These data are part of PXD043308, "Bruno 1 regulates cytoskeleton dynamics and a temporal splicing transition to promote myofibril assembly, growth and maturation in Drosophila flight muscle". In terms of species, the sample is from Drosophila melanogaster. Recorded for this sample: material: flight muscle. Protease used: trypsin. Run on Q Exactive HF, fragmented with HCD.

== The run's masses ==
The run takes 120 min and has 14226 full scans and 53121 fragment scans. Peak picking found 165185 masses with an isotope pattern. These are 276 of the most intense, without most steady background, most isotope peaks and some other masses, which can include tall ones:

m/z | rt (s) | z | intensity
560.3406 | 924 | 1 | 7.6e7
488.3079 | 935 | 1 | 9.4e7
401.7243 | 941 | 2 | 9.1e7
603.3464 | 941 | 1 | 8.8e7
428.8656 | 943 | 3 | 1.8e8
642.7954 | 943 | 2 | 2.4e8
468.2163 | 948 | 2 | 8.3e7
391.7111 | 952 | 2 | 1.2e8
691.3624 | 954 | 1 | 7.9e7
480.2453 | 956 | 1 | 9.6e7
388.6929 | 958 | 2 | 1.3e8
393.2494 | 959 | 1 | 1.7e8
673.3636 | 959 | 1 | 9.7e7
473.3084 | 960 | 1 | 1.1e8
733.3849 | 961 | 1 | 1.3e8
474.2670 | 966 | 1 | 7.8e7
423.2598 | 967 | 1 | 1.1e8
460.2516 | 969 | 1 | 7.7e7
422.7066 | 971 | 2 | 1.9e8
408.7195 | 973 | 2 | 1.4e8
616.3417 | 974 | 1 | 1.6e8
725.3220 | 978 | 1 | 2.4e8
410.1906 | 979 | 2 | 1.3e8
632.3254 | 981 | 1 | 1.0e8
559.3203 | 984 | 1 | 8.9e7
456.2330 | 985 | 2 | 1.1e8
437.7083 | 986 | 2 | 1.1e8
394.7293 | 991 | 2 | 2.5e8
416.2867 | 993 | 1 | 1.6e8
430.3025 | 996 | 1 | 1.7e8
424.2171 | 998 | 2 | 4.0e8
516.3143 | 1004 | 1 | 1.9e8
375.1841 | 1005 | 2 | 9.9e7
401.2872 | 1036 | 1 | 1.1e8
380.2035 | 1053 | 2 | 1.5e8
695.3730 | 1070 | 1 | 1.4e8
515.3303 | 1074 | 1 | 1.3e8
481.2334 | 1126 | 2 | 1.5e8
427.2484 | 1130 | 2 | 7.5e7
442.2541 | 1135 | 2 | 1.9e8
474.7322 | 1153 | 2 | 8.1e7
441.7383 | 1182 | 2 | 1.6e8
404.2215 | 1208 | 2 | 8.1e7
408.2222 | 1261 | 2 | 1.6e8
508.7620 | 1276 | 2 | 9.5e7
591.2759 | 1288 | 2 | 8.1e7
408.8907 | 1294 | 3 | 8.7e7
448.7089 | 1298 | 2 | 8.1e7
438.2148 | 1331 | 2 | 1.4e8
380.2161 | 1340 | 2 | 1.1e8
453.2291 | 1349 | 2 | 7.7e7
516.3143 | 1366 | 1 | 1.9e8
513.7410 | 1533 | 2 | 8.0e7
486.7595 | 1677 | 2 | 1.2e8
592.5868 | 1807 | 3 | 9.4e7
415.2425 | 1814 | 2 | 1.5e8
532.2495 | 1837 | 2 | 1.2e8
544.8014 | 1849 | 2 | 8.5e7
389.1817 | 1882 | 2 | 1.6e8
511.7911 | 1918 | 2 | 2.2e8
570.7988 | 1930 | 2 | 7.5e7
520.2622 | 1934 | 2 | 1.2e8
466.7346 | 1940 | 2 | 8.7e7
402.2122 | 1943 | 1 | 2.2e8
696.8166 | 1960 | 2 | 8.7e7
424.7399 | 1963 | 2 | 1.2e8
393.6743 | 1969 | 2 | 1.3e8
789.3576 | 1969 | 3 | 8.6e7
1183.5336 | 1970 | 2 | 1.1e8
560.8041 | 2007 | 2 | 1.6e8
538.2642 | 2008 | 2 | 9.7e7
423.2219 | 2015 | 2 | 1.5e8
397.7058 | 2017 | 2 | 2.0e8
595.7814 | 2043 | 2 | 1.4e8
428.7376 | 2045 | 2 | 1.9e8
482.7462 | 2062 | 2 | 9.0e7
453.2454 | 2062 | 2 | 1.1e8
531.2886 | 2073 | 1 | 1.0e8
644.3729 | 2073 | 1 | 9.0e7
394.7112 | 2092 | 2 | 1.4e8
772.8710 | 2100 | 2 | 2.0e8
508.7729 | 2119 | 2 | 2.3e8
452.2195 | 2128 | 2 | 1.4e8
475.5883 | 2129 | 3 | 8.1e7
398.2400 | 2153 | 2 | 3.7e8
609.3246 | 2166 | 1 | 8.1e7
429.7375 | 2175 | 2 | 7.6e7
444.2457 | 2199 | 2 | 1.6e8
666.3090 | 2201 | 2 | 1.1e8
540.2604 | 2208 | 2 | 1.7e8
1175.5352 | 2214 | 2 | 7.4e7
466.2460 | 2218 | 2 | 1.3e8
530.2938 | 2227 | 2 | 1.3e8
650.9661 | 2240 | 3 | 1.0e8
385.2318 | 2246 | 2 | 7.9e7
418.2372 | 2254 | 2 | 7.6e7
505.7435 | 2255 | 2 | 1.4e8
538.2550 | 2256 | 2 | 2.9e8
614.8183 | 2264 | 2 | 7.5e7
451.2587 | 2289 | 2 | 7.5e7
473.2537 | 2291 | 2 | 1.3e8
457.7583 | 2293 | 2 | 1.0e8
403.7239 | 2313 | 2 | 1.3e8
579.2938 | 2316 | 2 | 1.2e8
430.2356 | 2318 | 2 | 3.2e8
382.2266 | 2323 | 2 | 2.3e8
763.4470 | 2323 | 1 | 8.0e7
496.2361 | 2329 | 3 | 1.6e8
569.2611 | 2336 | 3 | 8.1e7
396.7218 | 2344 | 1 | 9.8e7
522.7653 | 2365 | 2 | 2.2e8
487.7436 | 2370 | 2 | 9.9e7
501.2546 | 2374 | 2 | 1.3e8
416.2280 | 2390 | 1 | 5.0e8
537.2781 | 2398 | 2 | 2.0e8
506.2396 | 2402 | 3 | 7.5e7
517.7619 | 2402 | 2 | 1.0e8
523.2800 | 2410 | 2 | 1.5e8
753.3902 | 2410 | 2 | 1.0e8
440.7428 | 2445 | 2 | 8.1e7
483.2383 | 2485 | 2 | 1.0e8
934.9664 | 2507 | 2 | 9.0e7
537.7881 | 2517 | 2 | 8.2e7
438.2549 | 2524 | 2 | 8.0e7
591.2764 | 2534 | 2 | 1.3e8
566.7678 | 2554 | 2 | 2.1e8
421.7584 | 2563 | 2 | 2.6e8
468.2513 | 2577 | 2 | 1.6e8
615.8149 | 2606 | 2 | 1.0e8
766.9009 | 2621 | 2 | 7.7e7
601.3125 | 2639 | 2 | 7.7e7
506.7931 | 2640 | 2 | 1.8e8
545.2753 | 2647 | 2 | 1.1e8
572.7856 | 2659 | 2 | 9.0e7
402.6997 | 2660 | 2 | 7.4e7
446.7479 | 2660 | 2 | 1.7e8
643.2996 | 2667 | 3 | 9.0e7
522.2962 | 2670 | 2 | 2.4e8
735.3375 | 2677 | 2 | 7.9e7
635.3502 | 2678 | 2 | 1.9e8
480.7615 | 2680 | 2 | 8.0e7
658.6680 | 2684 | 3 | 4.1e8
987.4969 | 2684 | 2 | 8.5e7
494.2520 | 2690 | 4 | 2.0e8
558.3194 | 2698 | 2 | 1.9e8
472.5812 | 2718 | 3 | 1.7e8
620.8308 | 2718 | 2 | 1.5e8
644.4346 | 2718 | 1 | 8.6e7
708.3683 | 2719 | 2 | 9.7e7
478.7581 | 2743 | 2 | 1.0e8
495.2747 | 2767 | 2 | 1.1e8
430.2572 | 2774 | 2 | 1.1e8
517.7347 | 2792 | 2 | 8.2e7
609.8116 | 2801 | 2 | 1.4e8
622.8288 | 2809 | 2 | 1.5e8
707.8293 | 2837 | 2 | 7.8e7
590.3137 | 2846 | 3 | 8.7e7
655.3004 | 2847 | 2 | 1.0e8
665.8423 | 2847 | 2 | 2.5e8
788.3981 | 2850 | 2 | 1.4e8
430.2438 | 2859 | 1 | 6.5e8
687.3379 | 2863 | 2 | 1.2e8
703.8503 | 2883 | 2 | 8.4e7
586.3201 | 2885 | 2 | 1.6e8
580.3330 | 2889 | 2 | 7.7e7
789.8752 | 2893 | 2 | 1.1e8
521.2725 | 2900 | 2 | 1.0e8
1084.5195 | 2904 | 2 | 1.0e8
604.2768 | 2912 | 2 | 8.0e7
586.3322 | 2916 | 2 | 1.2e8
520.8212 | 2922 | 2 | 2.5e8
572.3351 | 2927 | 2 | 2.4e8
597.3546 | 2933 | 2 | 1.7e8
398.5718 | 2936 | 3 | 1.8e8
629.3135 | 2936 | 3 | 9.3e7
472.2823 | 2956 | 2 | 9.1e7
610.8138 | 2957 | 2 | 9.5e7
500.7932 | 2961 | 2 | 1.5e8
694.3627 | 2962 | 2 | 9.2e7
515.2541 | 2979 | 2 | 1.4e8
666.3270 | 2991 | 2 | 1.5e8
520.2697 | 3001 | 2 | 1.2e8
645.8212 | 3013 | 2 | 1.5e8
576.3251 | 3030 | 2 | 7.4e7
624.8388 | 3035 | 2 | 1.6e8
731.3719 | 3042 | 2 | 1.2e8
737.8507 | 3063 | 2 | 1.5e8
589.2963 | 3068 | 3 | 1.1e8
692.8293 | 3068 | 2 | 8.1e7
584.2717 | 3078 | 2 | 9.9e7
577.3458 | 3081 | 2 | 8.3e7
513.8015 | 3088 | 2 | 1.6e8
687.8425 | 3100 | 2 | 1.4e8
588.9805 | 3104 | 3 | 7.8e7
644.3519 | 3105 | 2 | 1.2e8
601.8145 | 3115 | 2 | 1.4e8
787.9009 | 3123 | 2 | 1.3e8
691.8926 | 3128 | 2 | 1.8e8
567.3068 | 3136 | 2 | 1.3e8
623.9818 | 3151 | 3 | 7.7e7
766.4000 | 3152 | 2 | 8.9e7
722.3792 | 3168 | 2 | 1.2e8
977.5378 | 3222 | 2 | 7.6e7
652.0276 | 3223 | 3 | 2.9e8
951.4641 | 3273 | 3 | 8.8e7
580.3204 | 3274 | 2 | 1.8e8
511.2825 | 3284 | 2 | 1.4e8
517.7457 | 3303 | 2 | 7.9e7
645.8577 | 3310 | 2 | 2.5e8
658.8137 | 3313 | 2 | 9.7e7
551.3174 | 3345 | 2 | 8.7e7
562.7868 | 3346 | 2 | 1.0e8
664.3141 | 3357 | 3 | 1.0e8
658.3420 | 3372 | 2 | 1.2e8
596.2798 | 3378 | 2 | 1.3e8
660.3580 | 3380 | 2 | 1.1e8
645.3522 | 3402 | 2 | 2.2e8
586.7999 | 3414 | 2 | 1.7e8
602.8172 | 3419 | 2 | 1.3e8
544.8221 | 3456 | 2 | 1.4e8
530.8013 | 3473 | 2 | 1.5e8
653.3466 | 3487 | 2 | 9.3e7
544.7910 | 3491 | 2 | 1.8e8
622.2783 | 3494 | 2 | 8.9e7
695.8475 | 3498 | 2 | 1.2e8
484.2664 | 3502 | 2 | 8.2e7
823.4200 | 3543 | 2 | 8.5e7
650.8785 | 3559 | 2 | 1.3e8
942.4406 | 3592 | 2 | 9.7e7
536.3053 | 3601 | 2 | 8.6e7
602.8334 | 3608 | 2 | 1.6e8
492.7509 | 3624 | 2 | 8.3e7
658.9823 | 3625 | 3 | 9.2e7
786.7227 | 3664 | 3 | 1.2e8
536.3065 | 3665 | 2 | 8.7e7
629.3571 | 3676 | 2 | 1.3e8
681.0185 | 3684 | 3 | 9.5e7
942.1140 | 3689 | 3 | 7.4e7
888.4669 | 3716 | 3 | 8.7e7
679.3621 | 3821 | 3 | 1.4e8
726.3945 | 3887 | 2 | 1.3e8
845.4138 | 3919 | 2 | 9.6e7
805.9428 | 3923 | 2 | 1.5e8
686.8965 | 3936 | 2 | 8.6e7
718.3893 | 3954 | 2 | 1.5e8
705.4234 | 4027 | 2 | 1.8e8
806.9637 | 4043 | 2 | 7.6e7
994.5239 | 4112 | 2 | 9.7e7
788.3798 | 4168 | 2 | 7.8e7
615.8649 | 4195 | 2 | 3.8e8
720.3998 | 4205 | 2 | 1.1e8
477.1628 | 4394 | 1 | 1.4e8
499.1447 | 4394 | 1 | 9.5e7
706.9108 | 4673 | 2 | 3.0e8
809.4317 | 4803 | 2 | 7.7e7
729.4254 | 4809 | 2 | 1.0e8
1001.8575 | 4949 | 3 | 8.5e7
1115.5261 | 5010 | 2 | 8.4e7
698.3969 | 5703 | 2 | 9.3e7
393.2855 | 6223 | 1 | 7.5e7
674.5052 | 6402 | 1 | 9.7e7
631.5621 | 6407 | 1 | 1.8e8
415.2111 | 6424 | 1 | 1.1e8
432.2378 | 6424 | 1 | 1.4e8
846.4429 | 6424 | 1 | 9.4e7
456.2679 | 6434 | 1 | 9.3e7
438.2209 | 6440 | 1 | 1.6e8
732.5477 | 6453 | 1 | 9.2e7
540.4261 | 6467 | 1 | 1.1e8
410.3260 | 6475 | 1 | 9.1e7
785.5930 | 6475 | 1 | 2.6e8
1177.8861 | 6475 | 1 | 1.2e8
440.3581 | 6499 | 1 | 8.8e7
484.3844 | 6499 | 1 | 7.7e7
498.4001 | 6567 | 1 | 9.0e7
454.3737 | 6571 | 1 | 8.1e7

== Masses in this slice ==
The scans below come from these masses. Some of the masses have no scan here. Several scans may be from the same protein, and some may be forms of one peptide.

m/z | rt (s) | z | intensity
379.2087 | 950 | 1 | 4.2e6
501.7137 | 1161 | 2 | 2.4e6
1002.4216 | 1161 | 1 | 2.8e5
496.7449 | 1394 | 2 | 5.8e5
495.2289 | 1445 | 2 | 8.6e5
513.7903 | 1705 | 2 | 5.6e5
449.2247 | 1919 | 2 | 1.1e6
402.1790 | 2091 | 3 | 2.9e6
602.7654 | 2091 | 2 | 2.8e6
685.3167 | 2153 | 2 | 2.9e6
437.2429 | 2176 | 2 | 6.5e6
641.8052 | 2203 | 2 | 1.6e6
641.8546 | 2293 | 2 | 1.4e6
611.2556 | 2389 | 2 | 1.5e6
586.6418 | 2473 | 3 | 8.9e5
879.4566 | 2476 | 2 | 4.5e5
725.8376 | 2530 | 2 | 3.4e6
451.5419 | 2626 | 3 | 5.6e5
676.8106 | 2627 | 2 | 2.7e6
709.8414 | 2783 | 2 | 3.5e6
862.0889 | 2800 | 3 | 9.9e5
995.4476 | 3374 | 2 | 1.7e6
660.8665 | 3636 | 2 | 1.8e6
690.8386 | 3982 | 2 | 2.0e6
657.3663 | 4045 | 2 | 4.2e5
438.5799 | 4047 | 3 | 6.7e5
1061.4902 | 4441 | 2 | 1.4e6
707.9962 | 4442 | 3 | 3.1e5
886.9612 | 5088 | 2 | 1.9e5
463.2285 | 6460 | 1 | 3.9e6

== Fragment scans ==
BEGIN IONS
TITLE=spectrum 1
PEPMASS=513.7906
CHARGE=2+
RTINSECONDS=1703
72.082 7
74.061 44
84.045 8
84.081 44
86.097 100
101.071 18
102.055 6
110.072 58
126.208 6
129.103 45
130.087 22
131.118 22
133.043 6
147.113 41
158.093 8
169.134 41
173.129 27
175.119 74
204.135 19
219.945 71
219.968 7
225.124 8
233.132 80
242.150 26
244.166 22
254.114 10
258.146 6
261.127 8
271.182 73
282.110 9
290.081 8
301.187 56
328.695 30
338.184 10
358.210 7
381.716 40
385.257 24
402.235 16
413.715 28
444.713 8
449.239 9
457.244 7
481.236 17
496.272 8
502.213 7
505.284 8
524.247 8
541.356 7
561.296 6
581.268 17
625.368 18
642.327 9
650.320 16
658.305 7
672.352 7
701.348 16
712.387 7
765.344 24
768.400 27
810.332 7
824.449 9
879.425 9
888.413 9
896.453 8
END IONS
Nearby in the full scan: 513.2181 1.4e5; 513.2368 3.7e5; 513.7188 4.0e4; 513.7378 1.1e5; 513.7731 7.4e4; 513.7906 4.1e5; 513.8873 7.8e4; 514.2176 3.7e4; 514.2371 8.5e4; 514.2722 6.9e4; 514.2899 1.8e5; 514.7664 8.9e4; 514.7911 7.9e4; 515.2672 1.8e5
What each peak is: {"y1": 175.12, "y3": 385.26, "y4": 541.36, "y4(2+)": 271.18, "y5(2+)": 328.70, "y7(2+)": 457.24, "b2": 242.15, "b5": 642.33, "y1-17": 158.09, "y6-17": 768.40, "y7-17": 896.45, "b2-17": 225.12, "immonium E-18": 84.05, "immonium L/I": 86.10, "immonium Q": 101.07, "immonium E": 102.06}
Interpretation: LQEDRPLR
Match confidence: highly likely
Source protein: Protein Obscurin (Obsc, A8DYP0)
Probably mixed in: M(ox)LDTM(ox)TPGK/2 at m/z 513.24, with y1 147.11, y2 204.14, b2 261.13, y3 301.19, y4 402.24, y6 650.32, y7 765.34

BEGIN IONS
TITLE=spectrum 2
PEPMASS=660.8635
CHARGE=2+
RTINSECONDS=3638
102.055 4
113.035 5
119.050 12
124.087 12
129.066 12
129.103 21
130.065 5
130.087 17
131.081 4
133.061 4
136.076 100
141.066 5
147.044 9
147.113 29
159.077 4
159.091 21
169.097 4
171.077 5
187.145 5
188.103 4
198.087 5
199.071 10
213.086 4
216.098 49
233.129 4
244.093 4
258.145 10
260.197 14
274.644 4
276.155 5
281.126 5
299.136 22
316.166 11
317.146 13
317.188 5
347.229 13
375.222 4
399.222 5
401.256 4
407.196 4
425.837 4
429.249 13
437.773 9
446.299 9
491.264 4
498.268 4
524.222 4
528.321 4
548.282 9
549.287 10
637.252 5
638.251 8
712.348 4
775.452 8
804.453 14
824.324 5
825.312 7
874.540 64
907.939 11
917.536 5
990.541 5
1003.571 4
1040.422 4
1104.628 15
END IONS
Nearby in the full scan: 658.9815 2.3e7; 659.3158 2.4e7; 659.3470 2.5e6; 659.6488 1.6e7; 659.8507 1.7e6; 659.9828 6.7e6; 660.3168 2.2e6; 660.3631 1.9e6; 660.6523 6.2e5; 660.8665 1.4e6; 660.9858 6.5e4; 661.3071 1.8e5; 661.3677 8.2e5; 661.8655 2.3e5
What each peak is: {"y1": 147.11, "y2": 260.20, "y3": 347.23, "y4": 446.30, "y8": 874.54, "y8(2+)": 437.77, "y10": 1104.63, "b2": 216.10, "b3": 317.15, "y1-18": 129.10, "y1-17": 130.09, "b2-18": 198.09, "b2-17": 199.07, "b3-18": 299.14, "a2": 188.10, "int. PAF": 316.17, "int. PAFL": 429.25, "int. PAFLV": 528.32, "immonium E": 102.06}
Interpretation: TNTEPAFLVSLK picked at isotope +1
Match confidence: almost certain
Source protein: Protein Obscurin (Obsc, A8DYP0)

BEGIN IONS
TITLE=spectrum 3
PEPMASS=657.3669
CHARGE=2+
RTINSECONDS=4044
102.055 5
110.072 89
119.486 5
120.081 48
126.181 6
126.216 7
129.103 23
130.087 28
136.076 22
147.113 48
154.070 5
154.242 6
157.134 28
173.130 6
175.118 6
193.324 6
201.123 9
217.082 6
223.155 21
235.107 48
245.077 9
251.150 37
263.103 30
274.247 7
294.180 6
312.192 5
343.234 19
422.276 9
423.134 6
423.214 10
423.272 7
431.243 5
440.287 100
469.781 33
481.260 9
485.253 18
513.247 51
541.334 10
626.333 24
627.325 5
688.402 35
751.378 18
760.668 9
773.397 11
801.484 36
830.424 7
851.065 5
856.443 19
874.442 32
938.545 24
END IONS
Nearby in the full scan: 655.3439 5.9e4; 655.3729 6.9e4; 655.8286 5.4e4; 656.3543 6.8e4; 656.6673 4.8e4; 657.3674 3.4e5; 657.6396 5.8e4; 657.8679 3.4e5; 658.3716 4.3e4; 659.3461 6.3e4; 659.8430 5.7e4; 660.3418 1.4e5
What each peak is: {"y1": 147.11, "y3": 343.23, "y4": 440.29, "y5": 541.33, "y6": 688.40, "y7": 801.48, "y8": 938.55, "y8(2+)": 469.78, "b2": 263.10, "b4": 513.25, "b5": 626.33, "b6": 773.40, "b7": 874.44, "y1-18": 129.10, "y1-17": 130.09, "y4-18": 422.28, "b7-18": 856.44, "a2": 235.11, "a4": 485.25, "int. LH-28": 223.16, "int. LH": 251.15, "int. PPV": 294.18, "immonium H": 110.07, "immonium F": 120.08}
Interpretation: DFLHIFTPPVK
Match confidence: almost certain
Source protein: Protein Obscurin (Obsc, A8DYP0)

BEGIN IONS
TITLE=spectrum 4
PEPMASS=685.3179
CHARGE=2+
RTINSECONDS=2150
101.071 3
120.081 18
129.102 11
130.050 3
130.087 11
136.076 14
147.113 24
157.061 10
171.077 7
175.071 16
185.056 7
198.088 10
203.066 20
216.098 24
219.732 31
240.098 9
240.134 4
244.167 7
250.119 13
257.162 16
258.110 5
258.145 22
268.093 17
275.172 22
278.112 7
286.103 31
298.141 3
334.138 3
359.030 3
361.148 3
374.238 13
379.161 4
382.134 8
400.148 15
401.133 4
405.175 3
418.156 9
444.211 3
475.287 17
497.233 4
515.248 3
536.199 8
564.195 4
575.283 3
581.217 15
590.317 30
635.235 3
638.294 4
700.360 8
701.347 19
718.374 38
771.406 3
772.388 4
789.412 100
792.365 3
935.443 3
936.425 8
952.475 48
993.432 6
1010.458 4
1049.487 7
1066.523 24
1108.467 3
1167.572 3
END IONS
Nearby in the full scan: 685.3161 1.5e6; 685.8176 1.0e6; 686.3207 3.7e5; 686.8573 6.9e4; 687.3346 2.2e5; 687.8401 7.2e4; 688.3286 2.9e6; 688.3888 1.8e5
What each peak is: {"y1": 147.11, "y2": 275.17, "y3": 374.24, "y4": 475.29, "y5": 590.32, "y6": 718.37, "y7": 789.41, "y8": 952.48, "y9": 1066.52, "y10": 1167.57, "b2": 203.07, "b4": 418.16, "b5": 581.22, "y1-18": 129.10, "y1-17": 130.09, "y2-18": 257.16, "y2-17": 258.15, "y6-18": 700.36, "y6-17": 701.35, "y7-18": 771.41, "y7-17": 772.39, "y8-17": 935.44, "y9-17": 1049.49, "y10-18(2+)": 575.28, "b2-18": 185.06, "b3-18": 286.10, "b4-18": 400.15, "b4-17": 401.13, "b5-17": 564.20, "b6-17": 635.24, "a2": 175.07, "int. TN-18": 198.09, "int. TN": 216.10, "int. NY-28": 250.12, "int. NY": 278.11, "int. TNY": 379.16, "int. QDTV": 444.21, "immonium Q": 101.07, "immonium Y": 136.08}
Interpretation: DSTNYAQDTVQK
Match confidence: almost certain
Source protein: Protein Obscurin (Obsc, A8DYP0)

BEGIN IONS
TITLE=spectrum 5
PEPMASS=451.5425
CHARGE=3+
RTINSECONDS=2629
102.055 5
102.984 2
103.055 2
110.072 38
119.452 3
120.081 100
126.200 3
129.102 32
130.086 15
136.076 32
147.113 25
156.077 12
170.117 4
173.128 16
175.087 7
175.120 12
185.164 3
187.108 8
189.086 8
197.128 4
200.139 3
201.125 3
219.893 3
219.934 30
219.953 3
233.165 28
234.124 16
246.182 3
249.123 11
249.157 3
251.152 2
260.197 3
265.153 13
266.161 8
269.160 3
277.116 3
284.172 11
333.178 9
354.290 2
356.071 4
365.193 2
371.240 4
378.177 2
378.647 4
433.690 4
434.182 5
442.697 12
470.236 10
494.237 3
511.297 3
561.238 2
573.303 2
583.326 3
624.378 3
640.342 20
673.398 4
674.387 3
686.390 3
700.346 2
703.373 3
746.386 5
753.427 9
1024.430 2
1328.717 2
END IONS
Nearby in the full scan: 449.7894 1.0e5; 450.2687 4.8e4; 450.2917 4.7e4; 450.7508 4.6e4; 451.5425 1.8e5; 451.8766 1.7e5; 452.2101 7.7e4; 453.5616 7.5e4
What each peak is: {"y1": 147.11, "y3": 333.18, "y4": 470.24, "y5": 583.33, "y6": 746.39, "y1-18": 129.10, "y1-17": 130.09, "a2": 234.12, "int. FE-28": 249.12, "int. IH": 251.15, "int. FE": 277.12, "immonium E": 102.06, "immonium H": 110.07, "immonium F": 120.08, "immonium Y": 136.08}
Interpretation: NFESEYIHGEK
Match confidence: almost certain
Source protein: Protein Obscurin (Obsc, A8DYP0)

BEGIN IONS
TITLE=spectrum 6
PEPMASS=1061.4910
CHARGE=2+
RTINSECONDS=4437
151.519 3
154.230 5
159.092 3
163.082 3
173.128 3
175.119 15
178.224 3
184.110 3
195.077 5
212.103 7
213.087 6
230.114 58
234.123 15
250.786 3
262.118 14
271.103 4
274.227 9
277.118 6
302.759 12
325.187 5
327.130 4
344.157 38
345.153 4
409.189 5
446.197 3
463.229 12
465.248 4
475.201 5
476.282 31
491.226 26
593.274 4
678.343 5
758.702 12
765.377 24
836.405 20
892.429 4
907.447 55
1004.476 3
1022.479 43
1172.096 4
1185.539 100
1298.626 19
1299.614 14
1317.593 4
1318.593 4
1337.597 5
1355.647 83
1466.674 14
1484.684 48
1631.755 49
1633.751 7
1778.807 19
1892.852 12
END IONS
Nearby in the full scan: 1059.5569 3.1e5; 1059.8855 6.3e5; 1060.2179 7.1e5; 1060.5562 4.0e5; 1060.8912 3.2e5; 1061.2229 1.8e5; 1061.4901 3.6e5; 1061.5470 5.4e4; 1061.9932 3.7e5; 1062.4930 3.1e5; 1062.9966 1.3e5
What each peak is: {"y1": 175.12, "y4": 476.28, "y6": 678.34, "y7": 765.38, "y8": 836.41, "y9": 907.45, "y10": 1022.48, "y11": 1185.54, "y11(2+)": 593.27, "y12": 1298.63, "y13": 1355.65, "y14": 1484.68, "y15": 1631.76, "y16": 1778.81, "y17": 1892.85, "b2": 230.11, "b3": 344.16, "b4": 491.23, "y10-18": 1004.48, "y14-18": 1466.67, "b2-18": 212.10, "b2-17": 213.09, "b3-17": 327.13, "a4": 463.23, "int. NF-28": 234.12, "int. NF": 262.12, "int. FE": 277.12, "int. NFF": 409.19}
Interpretation: TQNFFEGIYDAASSDTSLR
Match confidence: almost certain
Source protein: Protein Obscurin (Obsc, A8DYP0)

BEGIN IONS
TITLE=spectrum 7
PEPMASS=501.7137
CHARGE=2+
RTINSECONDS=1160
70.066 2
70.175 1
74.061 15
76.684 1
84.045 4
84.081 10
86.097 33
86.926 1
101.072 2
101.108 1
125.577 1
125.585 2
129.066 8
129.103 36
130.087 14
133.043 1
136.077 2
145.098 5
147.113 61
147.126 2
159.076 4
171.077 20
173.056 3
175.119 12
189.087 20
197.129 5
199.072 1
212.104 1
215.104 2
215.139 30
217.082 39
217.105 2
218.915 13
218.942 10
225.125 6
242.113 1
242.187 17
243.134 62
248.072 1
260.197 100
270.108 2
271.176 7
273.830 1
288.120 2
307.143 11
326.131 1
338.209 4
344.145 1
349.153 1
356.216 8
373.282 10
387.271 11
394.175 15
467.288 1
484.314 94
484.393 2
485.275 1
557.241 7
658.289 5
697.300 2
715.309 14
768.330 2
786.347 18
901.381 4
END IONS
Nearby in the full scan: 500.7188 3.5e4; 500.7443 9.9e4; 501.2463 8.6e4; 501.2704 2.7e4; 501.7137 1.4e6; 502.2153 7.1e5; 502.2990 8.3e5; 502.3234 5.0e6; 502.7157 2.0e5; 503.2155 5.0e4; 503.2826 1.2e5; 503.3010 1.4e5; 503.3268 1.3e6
What each peak is: {"y1": 147.11, "y2": 307.14, "y3": 394.18, "y4": 557.24, "y5": 658.29, "y6": 715.31, "y7": 786.35, "y8": 901.38, "b2": 217.08, "b3": 288.12, "y1-18": 129.10, "y1-17": 130.09, "y6-18": 697.30, "y6-18(2+)": 349.15, "y7-18": 768.33, "b2-18": 199.07, "b3-18": 270.11, "a1": 74.06, "a2": 189.09, "immonium K-17": 84.08, "immonium K": 101.11, "immonium C(cam)": 133.04, "immonium Y": 136.08}
Interpretation: TDAGTYSC(cam)K
Match confidence: almost certain
Source protein: Protein Obscurin (Obsc, A8DYP0)

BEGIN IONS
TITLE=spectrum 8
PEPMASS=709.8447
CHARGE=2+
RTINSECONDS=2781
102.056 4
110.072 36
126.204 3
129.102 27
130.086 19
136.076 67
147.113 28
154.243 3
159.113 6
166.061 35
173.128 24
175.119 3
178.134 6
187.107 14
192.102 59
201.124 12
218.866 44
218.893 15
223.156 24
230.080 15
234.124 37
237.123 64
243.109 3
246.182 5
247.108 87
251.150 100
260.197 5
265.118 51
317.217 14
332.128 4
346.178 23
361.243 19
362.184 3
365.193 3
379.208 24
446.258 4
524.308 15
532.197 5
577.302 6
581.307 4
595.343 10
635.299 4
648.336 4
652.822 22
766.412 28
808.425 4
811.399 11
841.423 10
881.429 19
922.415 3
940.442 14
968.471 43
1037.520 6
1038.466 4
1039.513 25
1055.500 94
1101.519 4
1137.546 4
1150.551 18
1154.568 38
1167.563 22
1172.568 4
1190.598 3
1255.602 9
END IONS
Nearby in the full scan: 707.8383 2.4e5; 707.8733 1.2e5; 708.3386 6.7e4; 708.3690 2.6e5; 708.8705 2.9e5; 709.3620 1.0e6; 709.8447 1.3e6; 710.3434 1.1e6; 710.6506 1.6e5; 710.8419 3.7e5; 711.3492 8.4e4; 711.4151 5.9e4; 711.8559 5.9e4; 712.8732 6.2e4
What each peak is: {"y1": 147.11, "y2": 260.20, "y3": 361.24, "y4": 524.31, "y5": 595.34, "y7": 766.41, "y8": 881.43, "y9": 968.47, "y10": 1055.50, "y11": 1154.57, "y12": 1255.60, "b2": 265.12, "y1-18": 129.10, "y1-17": 130.09, "y10-17": 1038.47, "y11-17": 1137.55, "b2-18": 247.11, "b3-18": 346.18, "a2": 237.12, "int. VS-28": 159.11, "int. TV-28": 173.13, "int. VS": 187.11, "int. TV": 201.12, "int. GNA": 243.11, "immonium Y": 136.08}
Interpretation: YTVSSDGNAYTLK
Match confidence: almost certain
Source protein: Protein Obscurin (Obsc, A8DYP0)

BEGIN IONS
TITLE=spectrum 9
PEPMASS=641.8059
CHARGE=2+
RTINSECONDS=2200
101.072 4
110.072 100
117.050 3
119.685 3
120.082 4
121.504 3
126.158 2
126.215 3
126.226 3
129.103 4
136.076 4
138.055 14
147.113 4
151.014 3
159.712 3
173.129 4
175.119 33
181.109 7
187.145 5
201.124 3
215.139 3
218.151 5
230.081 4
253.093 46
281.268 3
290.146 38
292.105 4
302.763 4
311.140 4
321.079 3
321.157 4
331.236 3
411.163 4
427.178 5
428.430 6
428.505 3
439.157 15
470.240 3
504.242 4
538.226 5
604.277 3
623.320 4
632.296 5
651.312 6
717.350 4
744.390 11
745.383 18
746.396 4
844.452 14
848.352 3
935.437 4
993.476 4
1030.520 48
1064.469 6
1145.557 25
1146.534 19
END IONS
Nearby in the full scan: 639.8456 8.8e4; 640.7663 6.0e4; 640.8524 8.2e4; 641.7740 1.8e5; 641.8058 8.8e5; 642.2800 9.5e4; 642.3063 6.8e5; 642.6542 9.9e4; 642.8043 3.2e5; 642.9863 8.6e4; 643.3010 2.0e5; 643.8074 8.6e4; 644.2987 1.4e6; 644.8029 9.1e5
What each peak is: {"y1": 175.12, "y2": 290.15, "y4": 504.24, "y5": 632.30, "y6": 745.38, "y7": 844.45, "y9": 1030.52, "y10": 1145.56, "b2": 253.09, "b4": 439.16, "b5": 538.23, "b6": 651.31, "b9": 993.48, "b3-18": 292.11, "a4": 411.16, "immonium Q": 101.07, "immonium H": 110.07}
Interpretation: HDGEVIQVDDR
Match confidence: almost certain
Source protein: Protein Obscurin (Obsc, A8DYP0)

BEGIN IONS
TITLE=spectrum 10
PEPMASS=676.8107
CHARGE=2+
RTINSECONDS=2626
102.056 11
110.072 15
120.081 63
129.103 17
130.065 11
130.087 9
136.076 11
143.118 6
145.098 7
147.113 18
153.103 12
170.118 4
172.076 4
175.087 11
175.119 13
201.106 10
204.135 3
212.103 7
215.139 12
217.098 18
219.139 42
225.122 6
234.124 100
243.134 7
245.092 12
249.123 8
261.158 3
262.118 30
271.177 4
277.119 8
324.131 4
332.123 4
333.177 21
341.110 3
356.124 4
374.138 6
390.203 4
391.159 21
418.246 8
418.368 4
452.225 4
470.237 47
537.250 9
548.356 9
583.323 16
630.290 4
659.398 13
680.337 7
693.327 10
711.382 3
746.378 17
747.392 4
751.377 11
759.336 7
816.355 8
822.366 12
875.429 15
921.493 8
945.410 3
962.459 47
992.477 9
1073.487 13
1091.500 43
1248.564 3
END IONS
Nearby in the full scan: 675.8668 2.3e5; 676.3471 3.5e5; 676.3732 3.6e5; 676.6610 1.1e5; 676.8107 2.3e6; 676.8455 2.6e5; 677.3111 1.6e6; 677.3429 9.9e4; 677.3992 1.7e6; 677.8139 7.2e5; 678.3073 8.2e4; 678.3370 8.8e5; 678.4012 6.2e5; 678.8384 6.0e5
The same neutral mass as scan 5, in a different charge state and at about the same time. The peaks in common include scan 5's y1, y3, y4, y5 and y6.
What each peak is: {"y1": 147.11, "y3": 333.18, "y4": 470.24, "y5": 583.32, "y6": 746.38, "y7": 875.43, "y8": 962.46, "y9": 1091.50, "b2": 262.12, "b3": 391.16, "y1-18": 129.10, "y1-17": 130.09, "y4-18": 452.23, "y9-18": 1073.49, "y9-18(2+)": 537.25, "b2-17": 245.09, "b3-17": 374.14, "a2": 234.12, "int. FE-28": 249.12, "int. FE": 277.12, "int. HGE": 324.13, "immonium E": 102.06, "immonium H": 110.07, "immonium F": 120.08, "immonium Y": 136.08}
Interpretation: NFESEYIHGEK
Match confidence: almost certain
Source protein: Protein Obscurin (Obsc, A8DYP0)

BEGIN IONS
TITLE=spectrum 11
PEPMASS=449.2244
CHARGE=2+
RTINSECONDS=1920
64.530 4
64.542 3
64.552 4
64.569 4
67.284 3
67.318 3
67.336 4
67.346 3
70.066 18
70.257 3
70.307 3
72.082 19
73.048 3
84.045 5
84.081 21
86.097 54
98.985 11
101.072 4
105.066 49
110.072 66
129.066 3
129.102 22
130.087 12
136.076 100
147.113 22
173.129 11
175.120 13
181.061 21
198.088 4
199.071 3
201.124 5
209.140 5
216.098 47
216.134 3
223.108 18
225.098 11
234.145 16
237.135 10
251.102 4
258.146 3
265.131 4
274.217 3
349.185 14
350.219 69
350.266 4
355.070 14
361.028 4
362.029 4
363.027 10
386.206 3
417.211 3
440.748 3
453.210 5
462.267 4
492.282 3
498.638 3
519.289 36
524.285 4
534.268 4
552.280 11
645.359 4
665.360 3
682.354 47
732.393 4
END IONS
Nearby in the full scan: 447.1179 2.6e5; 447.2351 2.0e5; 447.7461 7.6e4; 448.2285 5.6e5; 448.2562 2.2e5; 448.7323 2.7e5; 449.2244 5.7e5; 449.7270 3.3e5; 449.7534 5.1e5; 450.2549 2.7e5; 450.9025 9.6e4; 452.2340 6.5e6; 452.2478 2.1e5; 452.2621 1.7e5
What each peak is: {"y1": 175.12, "y3": 349.19, "y4": 462.27, "y5": 519.29, "y6": 682.35, "b2": 216.10, "b2-18": 198.09, "b2-17": 199.07, "int. GIS": 258.15, "immonium Q-17": 84.05, "immonium L/I": 86.10, "immonium Q": 101.07, "immonium Y": 136.08}
Interpretation: SQYGISSR
Match confidence: almost certain
Source protein: Protein Obscurin (Obsc, A8DYP0)

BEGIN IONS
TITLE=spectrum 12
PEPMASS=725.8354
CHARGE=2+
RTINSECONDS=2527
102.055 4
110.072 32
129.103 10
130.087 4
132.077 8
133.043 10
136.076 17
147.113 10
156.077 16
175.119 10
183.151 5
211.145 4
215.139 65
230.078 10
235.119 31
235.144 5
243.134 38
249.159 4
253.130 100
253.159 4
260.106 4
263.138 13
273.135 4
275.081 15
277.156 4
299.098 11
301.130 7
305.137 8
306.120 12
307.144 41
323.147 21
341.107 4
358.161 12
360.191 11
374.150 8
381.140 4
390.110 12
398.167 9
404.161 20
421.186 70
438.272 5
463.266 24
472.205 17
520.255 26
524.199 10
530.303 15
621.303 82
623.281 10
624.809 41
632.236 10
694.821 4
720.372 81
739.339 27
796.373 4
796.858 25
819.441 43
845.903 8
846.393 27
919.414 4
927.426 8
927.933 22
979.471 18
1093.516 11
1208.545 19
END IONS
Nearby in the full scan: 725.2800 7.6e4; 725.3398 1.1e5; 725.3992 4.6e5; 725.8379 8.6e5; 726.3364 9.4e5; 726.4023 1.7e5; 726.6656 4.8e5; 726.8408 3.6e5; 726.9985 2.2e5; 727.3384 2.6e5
What each peak is: {"y1": 147.11, "y2": 307.14, "y3": 421.19, "y4": 520.26, "y5": 621.30, "y6": 720.37, "y7": 819.44, "y8": 979.47, "y9": 1093.52, "y10": 1208.55, "b2": 243.13, "b3": 358.16, "b4": 472.21, "b5": 632.24, "y1-18": 129.10, "y1-17": 130.09, "y3-17": 404.16, "a2": 215.14, "int. DN": 230.08, "int. C(cam)V": 260.11, "int. NC(cam)": 275.08, "int. NC(cam)V": 374.15, "int. DNC(cam)": 390.11, "immonium E": 102.06, "immonium C(cam)": 133.04}
Interpretation: LEDNC(cam)VVTVNC(cam)K
Match confidence: almost certain
Source protein: Protein Obscurin (Obsc, A8DYP0)

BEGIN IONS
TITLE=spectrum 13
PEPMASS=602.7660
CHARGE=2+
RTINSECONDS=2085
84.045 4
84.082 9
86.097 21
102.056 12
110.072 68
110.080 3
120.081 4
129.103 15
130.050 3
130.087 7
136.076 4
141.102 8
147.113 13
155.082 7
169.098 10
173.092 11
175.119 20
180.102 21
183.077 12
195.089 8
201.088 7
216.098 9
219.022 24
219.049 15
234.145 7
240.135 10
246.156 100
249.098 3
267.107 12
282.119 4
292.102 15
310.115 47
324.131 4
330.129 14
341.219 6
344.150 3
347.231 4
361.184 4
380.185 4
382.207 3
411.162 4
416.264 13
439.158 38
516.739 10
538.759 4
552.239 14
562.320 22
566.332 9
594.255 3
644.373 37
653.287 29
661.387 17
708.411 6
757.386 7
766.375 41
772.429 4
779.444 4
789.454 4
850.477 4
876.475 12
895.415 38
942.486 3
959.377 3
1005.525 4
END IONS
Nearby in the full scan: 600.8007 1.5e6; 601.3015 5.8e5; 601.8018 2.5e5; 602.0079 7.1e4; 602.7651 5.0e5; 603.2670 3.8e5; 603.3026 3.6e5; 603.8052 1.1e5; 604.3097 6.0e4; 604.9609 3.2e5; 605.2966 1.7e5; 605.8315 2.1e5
What each peak is: {"y1": 175.12, "y2": 246.16, "y3": 361.18, "y5": 653.29, "y6": 766.38, "y7": 895.42, "y8(2+)": 516.74, "b3": 310.12, "b4": 439.16, "b5": 552.24, "b8": 959.38, "b3-18": 292.10, "a3": 282.12, "a4": 411.16, "prec-17(2+)": 594.26, "int. GH": 195.09, "int. HE-18": 249.10, "int. HE": 267.11, "int. GHE": 324.13, "immonium E-18": 84.05, "immonium L/I": 86.10, "immonium E": 102.06, "immonium H": 110.07, "immonium Y": 136.08}
Interpretation: DGHEIYEDAR
Match confidence: almost certain
Source protein: Protein Obscurin (Obsc, A8DYP0)

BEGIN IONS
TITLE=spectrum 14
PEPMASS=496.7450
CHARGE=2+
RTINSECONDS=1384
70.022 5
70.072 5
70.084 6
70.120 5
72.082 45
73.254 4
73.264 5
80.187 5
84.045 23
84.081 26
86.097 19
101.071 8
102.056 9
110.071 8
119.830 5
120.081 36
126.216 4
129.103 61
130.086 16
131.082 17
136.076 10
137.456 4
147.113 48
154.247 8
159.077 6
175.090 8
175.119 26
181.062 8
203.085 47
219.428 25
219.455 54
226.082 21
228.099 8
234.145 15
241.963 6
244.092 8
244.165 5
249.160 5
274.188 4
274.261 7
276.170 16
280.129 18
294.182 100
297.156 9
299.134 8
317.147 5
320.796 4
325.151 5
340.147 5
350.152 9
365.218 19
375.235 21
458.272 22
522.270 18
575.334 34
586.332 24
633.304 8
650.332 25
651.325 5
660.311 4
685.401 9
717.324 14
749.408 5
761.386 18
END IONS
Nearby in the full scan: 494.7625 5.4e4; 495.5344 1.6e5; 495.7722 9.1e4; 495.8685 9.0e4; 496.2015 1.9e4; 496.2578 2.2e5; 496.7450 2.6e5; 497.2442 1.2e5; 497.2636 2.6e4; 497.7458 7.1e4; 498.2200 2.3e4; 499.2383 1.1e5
What each peak is: {"y1": 175.12, "y2": 274.19, "y3": 375.24, "y4": 522.27, "y5": 650.33, "y6": 749.41, "b2": 244.09, "y4-64": 458.27, "y5-64": 586.33, "y5-17": 633.30, "y6-64": 685.40, "b2-18": 226.08, "b3-18": 325.15, "a1": 102.06, "immonium V": 72.08, "immonium E-18": 84.05, "immonium Q": 101.07}
Interpretation: ENVQM(ox)TVR
Match confidence: almost certain
Source protein: Protein Obscurin (Obsc, A8DYP0)

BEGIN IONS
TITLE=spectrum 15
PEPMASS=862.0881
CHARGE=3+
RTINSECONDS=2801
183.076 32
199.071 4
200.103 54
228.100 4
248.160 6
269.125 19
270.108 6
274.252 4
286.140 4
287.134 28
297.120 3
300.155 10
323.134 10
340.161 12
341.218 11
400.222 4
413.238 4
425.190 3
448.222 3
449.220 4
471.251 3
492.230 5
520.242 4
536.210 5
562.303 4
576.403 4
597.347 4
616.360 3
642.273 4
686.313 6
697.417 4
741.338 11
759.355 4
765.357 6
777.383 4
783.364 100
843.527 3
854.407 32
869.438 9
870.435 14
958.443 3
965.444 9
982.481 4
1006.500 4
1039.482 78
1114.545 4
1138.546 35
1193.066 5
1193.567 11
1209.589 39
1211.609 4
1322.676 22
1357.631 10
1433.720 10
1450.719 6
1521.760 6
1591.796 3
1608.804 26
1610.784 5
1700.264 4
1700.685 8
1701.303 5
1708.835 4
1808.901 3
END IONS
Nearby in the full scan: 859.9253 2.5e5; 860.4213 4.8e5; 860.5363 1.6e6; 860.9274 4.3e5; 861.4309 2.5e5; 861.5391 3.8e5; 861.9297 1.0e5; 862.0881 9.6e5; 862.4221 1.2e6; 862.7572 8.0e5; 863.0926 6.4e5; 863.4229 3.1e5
What each peak is: {"y2": 248.16, "y4": 492.23, "y6": 686.31, "y7": 783.36, "y8": 854.41, "y10": 1039.48, "y10(2+)": 520.24, "y11": 1138.55, "y12": 1209.59, "y13": 1322.68, "y14": 1450.72, "y15": 1521.76, "y16": 1608.80, "y18": 1808.90, "y24(2+)": 1193.07, "b2": 200.10, "b3": 287.13, "y7-18": 765.36, "y9-17": 965.44, "y14-17": 1433.72, "y16-17": 1591.80, "b2-17": 183.08, "b3-18": 269.13, "b3-17": 270.11, "b4-18": 340.16, "b10-18": 958.44, "int. LAVG": 341.22, "int. PGHDE": 536.21, "y24(2+) iso1": 1193.57}
Interpretation: AQSASETTTVSAQLAVGQAPGHDETK
Match confidence: almost certain
Source protein: Protein Obscurin (Obsc, A8DYP0)

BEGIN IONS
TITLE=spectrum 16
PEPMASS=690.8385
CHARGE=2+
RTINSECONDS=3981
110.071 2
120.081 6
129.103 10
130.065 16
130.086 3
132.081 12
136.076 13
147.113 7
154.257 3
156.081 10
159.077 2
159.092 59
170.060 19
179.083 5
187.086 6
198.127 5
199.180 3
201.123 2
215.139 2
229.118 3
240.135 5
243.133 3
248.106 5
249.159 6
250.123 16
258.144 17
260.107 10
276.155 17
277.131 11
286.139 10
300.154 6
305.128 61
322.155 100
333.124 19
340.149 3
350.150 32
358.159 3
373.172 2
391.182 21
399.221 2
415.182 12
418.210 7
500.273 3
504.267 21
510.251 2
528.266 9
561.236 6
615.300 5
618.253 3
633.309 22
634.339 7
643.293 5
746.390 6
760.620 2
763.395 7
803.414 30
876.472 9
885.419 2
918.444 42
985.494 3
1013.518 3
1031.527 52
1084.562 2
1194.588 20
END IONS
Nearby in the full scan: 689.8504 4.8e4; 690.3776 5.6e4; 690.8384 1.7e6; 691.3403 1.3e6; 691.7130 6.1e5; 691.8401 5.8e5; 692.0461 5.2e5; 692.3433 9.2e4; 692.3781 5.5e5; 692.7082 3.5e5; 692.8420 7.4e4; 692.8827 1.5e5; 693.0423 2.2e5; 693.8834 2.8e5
What each peak is: {"y1": 147.11, "y2": 276.16, "y3": 391.18, "y4": 504.27, "y5": 633.31, "y6": 746.39, "y7": 803.41, "y8": 918.44, "y9": 1031.53, "y10": 1194.59, "b2": 350.15, "y1-18": 129.10, "y1-17": 130.09, "y2-18": 258.14, "y3-18": 373.17, "y5-18": 615.30, "y9-18": 1013.52, "a2": 322.16, "int. ID-28": 201.12, "int. IE-28": 215.14, "int. ID": 229.12, "int. IE": 243.13, "int. IDG": 286.14, "int. GIE": 300.15, "int. EID-18": 340.15, "int. EID": 358.16, "int. IDGI": 399.22, "int. DGIE": 415.18, "immonium Y": 136.08, "immonium W": 159.09}
Interpretation: WYIDGIEIDEK
Match confidence: almost certain
Source protein: Protein Obscurin (Obsc, A8DYP0)

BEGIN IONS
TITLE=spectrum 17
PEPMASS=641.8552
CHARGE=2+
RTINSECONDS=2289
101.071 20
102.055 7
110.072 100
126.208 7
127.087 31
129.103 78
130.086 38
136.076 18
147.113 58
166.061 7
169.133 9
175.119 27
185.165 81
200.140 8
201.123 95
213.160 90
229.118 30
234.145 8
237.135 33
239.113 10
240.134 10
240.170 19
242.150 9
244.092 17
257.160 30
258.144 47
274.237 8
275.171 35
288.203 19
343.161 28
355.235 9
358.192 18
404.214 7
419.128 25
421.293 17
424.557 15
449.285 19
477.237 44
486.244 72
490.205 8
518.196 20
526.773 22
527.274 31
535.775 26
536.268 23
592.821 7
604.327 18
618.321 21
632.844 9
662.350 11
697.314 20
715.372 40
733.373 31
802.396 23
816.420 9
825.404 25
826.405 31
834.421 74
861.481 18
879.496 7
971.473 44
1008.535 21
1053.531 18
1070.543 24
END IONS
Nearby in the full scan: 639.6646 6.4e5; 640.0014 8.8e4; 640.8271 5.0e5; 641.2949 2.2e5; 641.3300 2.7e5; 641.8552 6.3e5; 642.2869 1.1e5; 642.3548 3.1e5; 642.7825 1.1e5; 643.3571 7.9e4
What each peak is: {"y1": 147.11, "y2": 275.17, "y3": 404.21, "y5": 604.33, "y6": 733.37, "y7": 834.42, "y8": 971.47, "y8(2+)": 486.24, "y9": 1070.54, "y9(2+)": 535.78, "b2": 213.16, "b4": 449.29, "b8": 879.50, "b9": 1008.54, "y1-18": 129.10, "y1-17": 130.09, "y2-18": 257.16, "y2-17": 258.14, "y8-18(2+)": 477.24, "y9-17": 1053.53, "y9-18(2+)": 526.77, "b8-18": 861.48, "a2": 185.17, "a4": 421.29, "prec-18(2+)": 632.84, "int. SL": 201.12, "int. VH": 237.14, "int. HT": 239.11, "immonium Q": 101.07, "immonium E": 102.06, "immonium H": 110.07}
Interpretation: VLVHTESLEQK
Match confidence: almost certain
Source protein: Protein Obscurin (Obsc, A8DYP0)

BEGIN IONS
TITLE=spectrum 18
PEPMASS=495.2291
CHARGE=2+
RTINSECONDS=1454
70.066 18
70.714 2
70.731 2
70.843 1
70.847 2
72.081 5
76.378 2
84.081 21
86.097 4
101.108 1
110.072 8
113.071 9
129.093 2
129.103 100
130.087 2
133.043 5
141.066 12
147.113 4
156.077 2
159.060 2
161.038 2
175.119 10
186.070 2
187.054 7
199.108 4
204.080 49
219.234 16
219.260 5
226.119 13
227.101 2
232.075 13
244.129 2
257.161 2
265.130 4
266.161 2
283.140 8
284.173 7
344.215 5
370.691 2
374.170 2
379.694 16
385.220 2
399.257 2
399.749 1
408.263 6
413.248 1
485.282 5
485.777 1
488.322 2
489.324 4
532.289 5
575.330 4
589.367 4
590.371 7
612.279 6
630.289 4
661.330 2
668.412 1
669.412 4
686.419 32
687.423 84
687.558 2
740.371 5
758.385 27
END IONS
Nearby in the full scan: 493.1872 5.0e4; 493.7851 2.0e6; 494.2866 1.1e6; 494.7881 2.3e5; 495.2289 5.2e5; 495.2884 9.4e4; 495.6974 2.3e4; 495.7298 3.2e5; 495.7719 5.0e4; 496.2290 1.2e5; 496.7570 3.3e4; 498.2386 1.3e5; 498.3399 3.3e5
What each peak is: {"y1": 147.11, "y2": 284.17, "y3": 385.22, "y4": 532.29, "y5": 661.33, "y6": 758.39, "y6(2+)": 379.69, "b2": 232.08, "y1-18": 129.10, "y1-17": 130.09, "y2-18": 266.16, "y6-18": 740.37, "y6-18(2+)": 370.69, "a1": 133.04, "a2": 204.08, "int. PEF": 374.17, "int. PEFTH": 612.28, "immonium P": 70.07, "immonium K-17": 84.08, "immonium K": 101.11, "immonium H": 110.07}
Interpretation: C(cam)APEFTHK
Match confidence: almost certain
Source protein: Protein Obscurin (Obsc, A8DYP0)

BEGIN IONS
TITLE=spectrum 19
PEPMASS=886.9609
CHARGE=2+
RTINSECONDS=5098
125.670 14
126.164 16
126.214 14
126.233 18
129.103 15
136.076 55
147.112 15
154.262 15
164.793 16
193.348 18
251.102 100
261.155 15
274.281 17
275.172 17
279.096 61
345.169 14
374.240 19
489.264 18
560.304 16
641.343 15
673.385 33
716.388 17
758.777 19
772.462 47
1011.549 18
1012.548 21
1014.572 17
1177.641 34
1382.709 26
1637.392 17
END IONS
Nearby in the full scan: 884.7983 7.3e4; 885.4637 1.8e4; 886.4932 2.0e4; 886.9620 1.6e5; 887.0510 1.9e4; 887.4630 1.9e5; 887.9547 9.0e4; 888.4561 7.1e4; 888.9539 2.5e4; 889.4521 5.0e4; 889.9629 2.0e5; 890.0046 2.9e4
What each peak is: {"y1": 147.11, "y2": 275.17, "y3": 374.24, "y4": 489.26, "y5": 560.30, "y6": 673.39, "y7": 772.46, "y9": 1014.57, "y10": 1177.64, "b2": 279.10, "y1-18": 129.10, "a2": 251.10, "immonium Y": 136.08}
Interpretation: DYLGFYELVIADVQK
Match confidence: almost certain
Source protein: Protein Obscurin (Obsc, A8DYP0)

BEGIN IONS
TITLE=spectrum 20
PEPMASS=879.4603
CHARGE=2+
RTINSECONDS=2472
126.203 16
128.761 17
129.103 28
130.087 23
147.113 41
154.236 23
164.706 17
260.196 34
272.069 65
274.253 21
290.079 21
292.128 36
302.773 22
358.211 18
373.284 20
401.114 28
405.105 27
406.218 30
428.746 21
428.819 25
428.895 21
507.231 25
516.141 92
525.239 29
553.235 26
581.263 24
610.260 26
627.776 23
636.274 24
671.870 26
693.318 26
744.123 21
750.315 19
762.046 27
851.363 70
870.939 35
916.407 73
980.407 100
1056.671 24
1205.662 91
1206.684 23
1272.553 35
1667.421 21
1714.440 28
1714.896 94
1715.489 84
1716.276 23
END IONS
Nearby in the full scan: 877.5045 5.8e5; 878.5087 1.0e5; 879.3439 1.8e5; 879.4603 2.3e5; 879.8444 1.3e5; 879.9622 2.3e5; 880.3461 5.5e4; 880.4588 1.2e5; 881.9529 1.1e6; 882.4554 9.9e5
What each peak is: {"y1": 147.11, "y2": 260.20, "y3": 373.28, "y12": 1205.66, "y13(2+)": 671.87, "b5": 553.24, "b6": 610.26, "b13": 1272.55, "b14(2+)": 693.32, "y1-18": 129.10, "y1-17": 130.09, "b8-18": 750.32, "b9-18": 851.36, "b13-18(2+)": 627.78, "a5": 525.24, "prec-17(2+)": 870.94}
Interpretation: ATNEHGSATSSTQLLIK
Match confidence: highly likely
Source protein: Protein Obscurin (Obsc, A8DYP0)

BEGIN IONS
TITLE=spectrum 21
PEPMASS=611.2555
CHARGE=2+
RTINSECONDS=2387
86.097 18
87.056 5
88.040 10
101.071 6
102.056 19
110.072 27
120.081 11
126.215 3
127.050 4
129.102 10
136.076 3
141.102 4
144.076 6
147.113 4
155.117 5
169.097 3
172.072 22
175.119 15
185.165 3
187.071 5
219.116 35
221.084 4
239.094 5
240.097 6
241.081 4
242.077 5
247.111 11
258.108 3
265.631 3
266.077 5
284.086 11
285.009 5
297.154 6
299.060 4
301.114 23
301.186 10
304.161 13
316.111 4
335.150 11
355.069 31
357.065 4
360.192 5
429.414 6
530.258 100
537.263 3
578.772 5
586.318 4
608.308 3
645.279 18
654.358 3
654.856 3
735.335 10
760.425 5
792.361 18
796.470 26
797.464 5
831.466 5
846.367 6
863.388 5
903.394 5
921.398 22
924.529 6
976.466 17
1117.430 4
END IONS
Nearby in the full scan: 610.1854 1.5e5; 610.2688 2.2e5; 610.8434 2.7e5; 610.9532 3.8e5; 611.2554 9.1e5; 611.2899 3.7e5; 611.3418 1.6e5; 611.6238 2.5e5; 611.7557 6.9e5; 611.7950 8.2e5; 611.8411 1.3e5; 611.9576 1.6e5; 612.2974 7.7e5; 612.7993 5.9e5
What each peak is: {"y1": 175.12, "y2": 304.16, "y4": 530.26, "y5": 645.28, "y6": 792.36, "y7": 921.40, "b2": 172.07, "b3": 301.11, "y7-18": 903.39, "b3-17": 284.09, "a1": 87.06, "a2": 144.08, "int. GE": 187.07, "int. GEE": 316.11, "immonium D": 88.04, "immonium E": 102.06, "immonium F": 120.08}
Interpretation: NGEEFDPEER
Match confidence: almost certain
Source protein: Protein Obscurin (Obsc, A8DYP0)

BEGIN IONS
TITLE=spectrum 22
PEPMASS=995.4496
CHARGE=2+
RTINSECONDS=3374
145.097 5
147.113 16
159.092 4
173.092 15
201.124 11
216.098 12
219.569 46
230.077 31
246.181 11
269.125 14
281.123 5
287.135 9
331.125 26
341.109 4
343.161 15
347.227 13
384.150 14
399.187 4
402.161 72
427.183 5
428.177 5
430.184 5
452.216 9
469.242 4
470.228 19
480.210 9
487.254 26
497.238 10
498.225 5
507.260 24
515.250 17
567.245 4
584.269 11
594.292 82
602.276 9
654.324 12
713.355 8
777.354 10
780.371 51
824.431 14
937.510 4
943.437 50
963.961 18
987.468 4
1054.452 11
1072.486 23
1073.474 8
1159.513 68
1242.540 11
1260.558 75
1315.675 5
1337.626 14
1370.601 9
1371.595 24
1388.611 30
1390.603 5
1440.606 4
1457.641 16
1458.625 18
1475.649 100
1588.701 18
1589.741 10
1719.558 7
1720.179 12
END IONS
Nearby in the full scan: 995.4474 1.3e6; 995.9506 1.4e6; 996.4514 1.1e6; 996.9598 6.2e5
What each peak is: {"y1": 147.11, "y2": 246.18, "y3": 347.23, "y4": 507.26, "y5": 594.29, "y6": 780.37, "y7": 943.44, "y8": 1072.49, "y9": 1159.51, "y10": 1260.56, "y11": 1388.61, "y12": 1475.65, "b2": 173.09, "b3": 287.14, "b4": 402.16, "b5": 515.25, "b6": 602.28, "y10-18": 1242.54, "y11-18": 1370.60, "y11-17": 1371.60, "y12-18": 1457.64, "y12-17": 1458.63, "b3-18": 269.13, "b4-18": 384.15, "b5-18": 497.24, "b5-17": 498.23, "b6-18": 584.27, "a2": 145.10, "a5": 487.25, "int. LS": 201.12, "int. TN": 216.10, "int. ND": 230.08, "int. TND": 331.13, "int. NDL": 343.16, "immonium W": 159.09}
Interpretation: ATNDLSQTSEYWSC(cam)TVK
Match confidence: almost certain
Source protein: Protein Obscurin (Obsc, A8DYP0)

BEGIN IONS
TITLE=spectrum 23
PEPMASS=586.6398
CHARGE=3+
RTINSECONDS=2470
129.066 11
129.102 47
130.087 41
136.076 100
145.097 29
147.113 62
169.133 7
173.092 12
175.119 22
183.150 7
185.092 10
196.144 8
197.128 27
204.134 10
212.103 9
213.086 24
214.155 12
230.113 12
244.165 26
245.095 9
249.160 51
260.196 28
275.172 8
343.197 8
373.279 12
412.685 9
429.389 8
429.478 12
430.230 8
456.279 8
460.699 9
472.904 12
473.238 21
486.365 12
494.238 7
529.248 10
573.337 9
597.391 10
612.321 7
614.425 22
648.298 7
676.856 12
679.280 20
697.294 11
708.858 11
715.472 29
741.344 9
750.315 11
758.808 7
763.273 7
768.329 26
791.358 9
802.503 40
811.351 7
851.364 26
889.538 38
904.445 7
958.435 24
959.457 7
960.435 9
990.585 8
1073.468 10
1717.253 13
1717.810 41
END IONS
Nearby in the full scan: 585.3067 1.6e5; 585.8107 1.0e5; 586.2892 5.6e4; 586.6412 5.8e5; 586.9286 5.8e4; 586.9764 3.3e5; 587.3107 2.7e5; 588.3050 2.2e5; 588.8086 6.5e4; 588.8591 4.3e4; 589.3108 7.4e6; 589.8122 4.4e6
The same neutral mass as scan 20, in a different charge state and at about the same time. Recurring here: that scan's y1, y2 and y3.
What each peak is: {"y1": 147.11, "y2": 260.20, "y3": 373.28, "y4": 486.37, "y5": 614.43, "y6": 715.47, "y7": 802.50, "y8": 889.54, "y9": 990.59, "b2": 173.09, "b7": 697.29, "b8": 768.33, "y1-18": 129.10, "y1-17": 130.09, "y5-17": 597.39, "b7-18": 679.28, "b8-18": 750.32, "b9-18": 851.36, "b15-17(2+)": 741.34, "a2": 145.10, "int. TQL": 343.20, "int. STQL": 430.23, "int. TQLL": 456.28}
Interpretation: ATNEHGSATSSTQLLIK
Match confidence: almost certain
Source protein: Protein Obscurin (Obsc, A8DYP0)

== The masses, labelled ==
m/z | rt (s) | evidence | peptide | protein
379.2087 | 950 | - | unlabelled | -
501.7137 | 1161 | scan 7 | TDAGTYSC(cam)K | Obsc
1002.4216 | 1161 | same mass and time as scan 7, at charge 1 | TDAGTYSC(cam)K | Obsc
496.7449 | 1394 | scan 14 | ENVQM(ox)TVR | Obsc
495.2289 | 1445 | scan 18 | C(cam)APEFTHK | Obsc
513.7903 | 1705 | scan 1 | LQEDRPLR | Obsc
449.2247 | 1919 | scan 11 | SQYGISSR | Obsc
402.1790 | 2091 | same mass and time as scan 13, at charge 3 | DGHEIYEDAR | Obsc
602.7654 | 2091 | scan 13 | DGHEIYEDAR | Obsc
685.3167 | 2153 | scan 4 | DSTNYAQDTVQK | Obsc
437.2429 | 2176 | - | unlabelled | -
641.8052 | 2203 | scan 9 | HDGEVIQVDDR | Obsc
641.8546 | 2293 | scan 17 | VLVHTESLEQK | Obsc
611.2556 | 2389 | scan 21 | NGEEFDPEER | Obsc
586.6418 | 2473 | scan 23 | ATNEHGSATSSTQLLIK | Obsc
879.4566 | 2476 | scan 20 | ATNEHGSATSSTQLLIK | Obsc
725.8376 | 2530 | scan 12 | LEDNC(cam)VVTVNC(cam)K | Obsc
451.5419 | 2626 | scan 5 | NFESEYIHGEK | Obsc
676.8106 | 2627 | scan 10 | NFESEYIHGEK | Obsc
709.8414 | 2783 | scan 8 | YTVSSDGNAYTLK | Obsc
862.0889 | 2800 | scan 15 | AQSASETTTVSAQLAVGQAPGHDETK | Obsc
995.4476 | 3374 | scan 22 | ATNDLSQTSEYWSC(cam)TVK | Obsc
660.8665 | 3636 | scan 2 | TNTEPAFLVSLK picked at isotope +1 | Obsc
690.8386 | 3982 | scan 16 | WYIDGIEIDEK | Obsc
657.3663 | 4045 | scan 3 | DFLHIFTPPVK | Obsc
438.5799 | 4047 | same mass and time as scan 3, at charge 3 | DFLHIFTPPVK | Obsc
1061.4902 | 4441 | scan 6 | TQNFFEGIYDAASSDTSLR | Obsc
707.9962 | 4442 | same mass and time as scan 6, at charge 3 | TQNFFEGIYDAASSDTSLR | Obsc
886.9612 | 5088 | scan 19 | DYLGFYELVIADVQK | Obsc
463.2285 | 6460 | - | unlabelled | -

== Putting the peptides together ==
- Scans 1, 2, 3, 4, 5, 6, 7, 8, 9, 10, 11, 12, 13, 14, 15, 16, 17, 18, 19, 20, 21, 22 and 23: 21 peptides of Protein Obscurin (Obsc, A8DYP0). These scans cover residues 790-819, 837-848, 853-863, 944-951, 1005-1012, 1093-1130, 1177-1200, 1244-1253, 1348-1358, 1485-1501, 1509-1527, 1552-1564, 1580-1604, 1633-1643, 1682-1693 and 1730-1739 of its 4218 residues.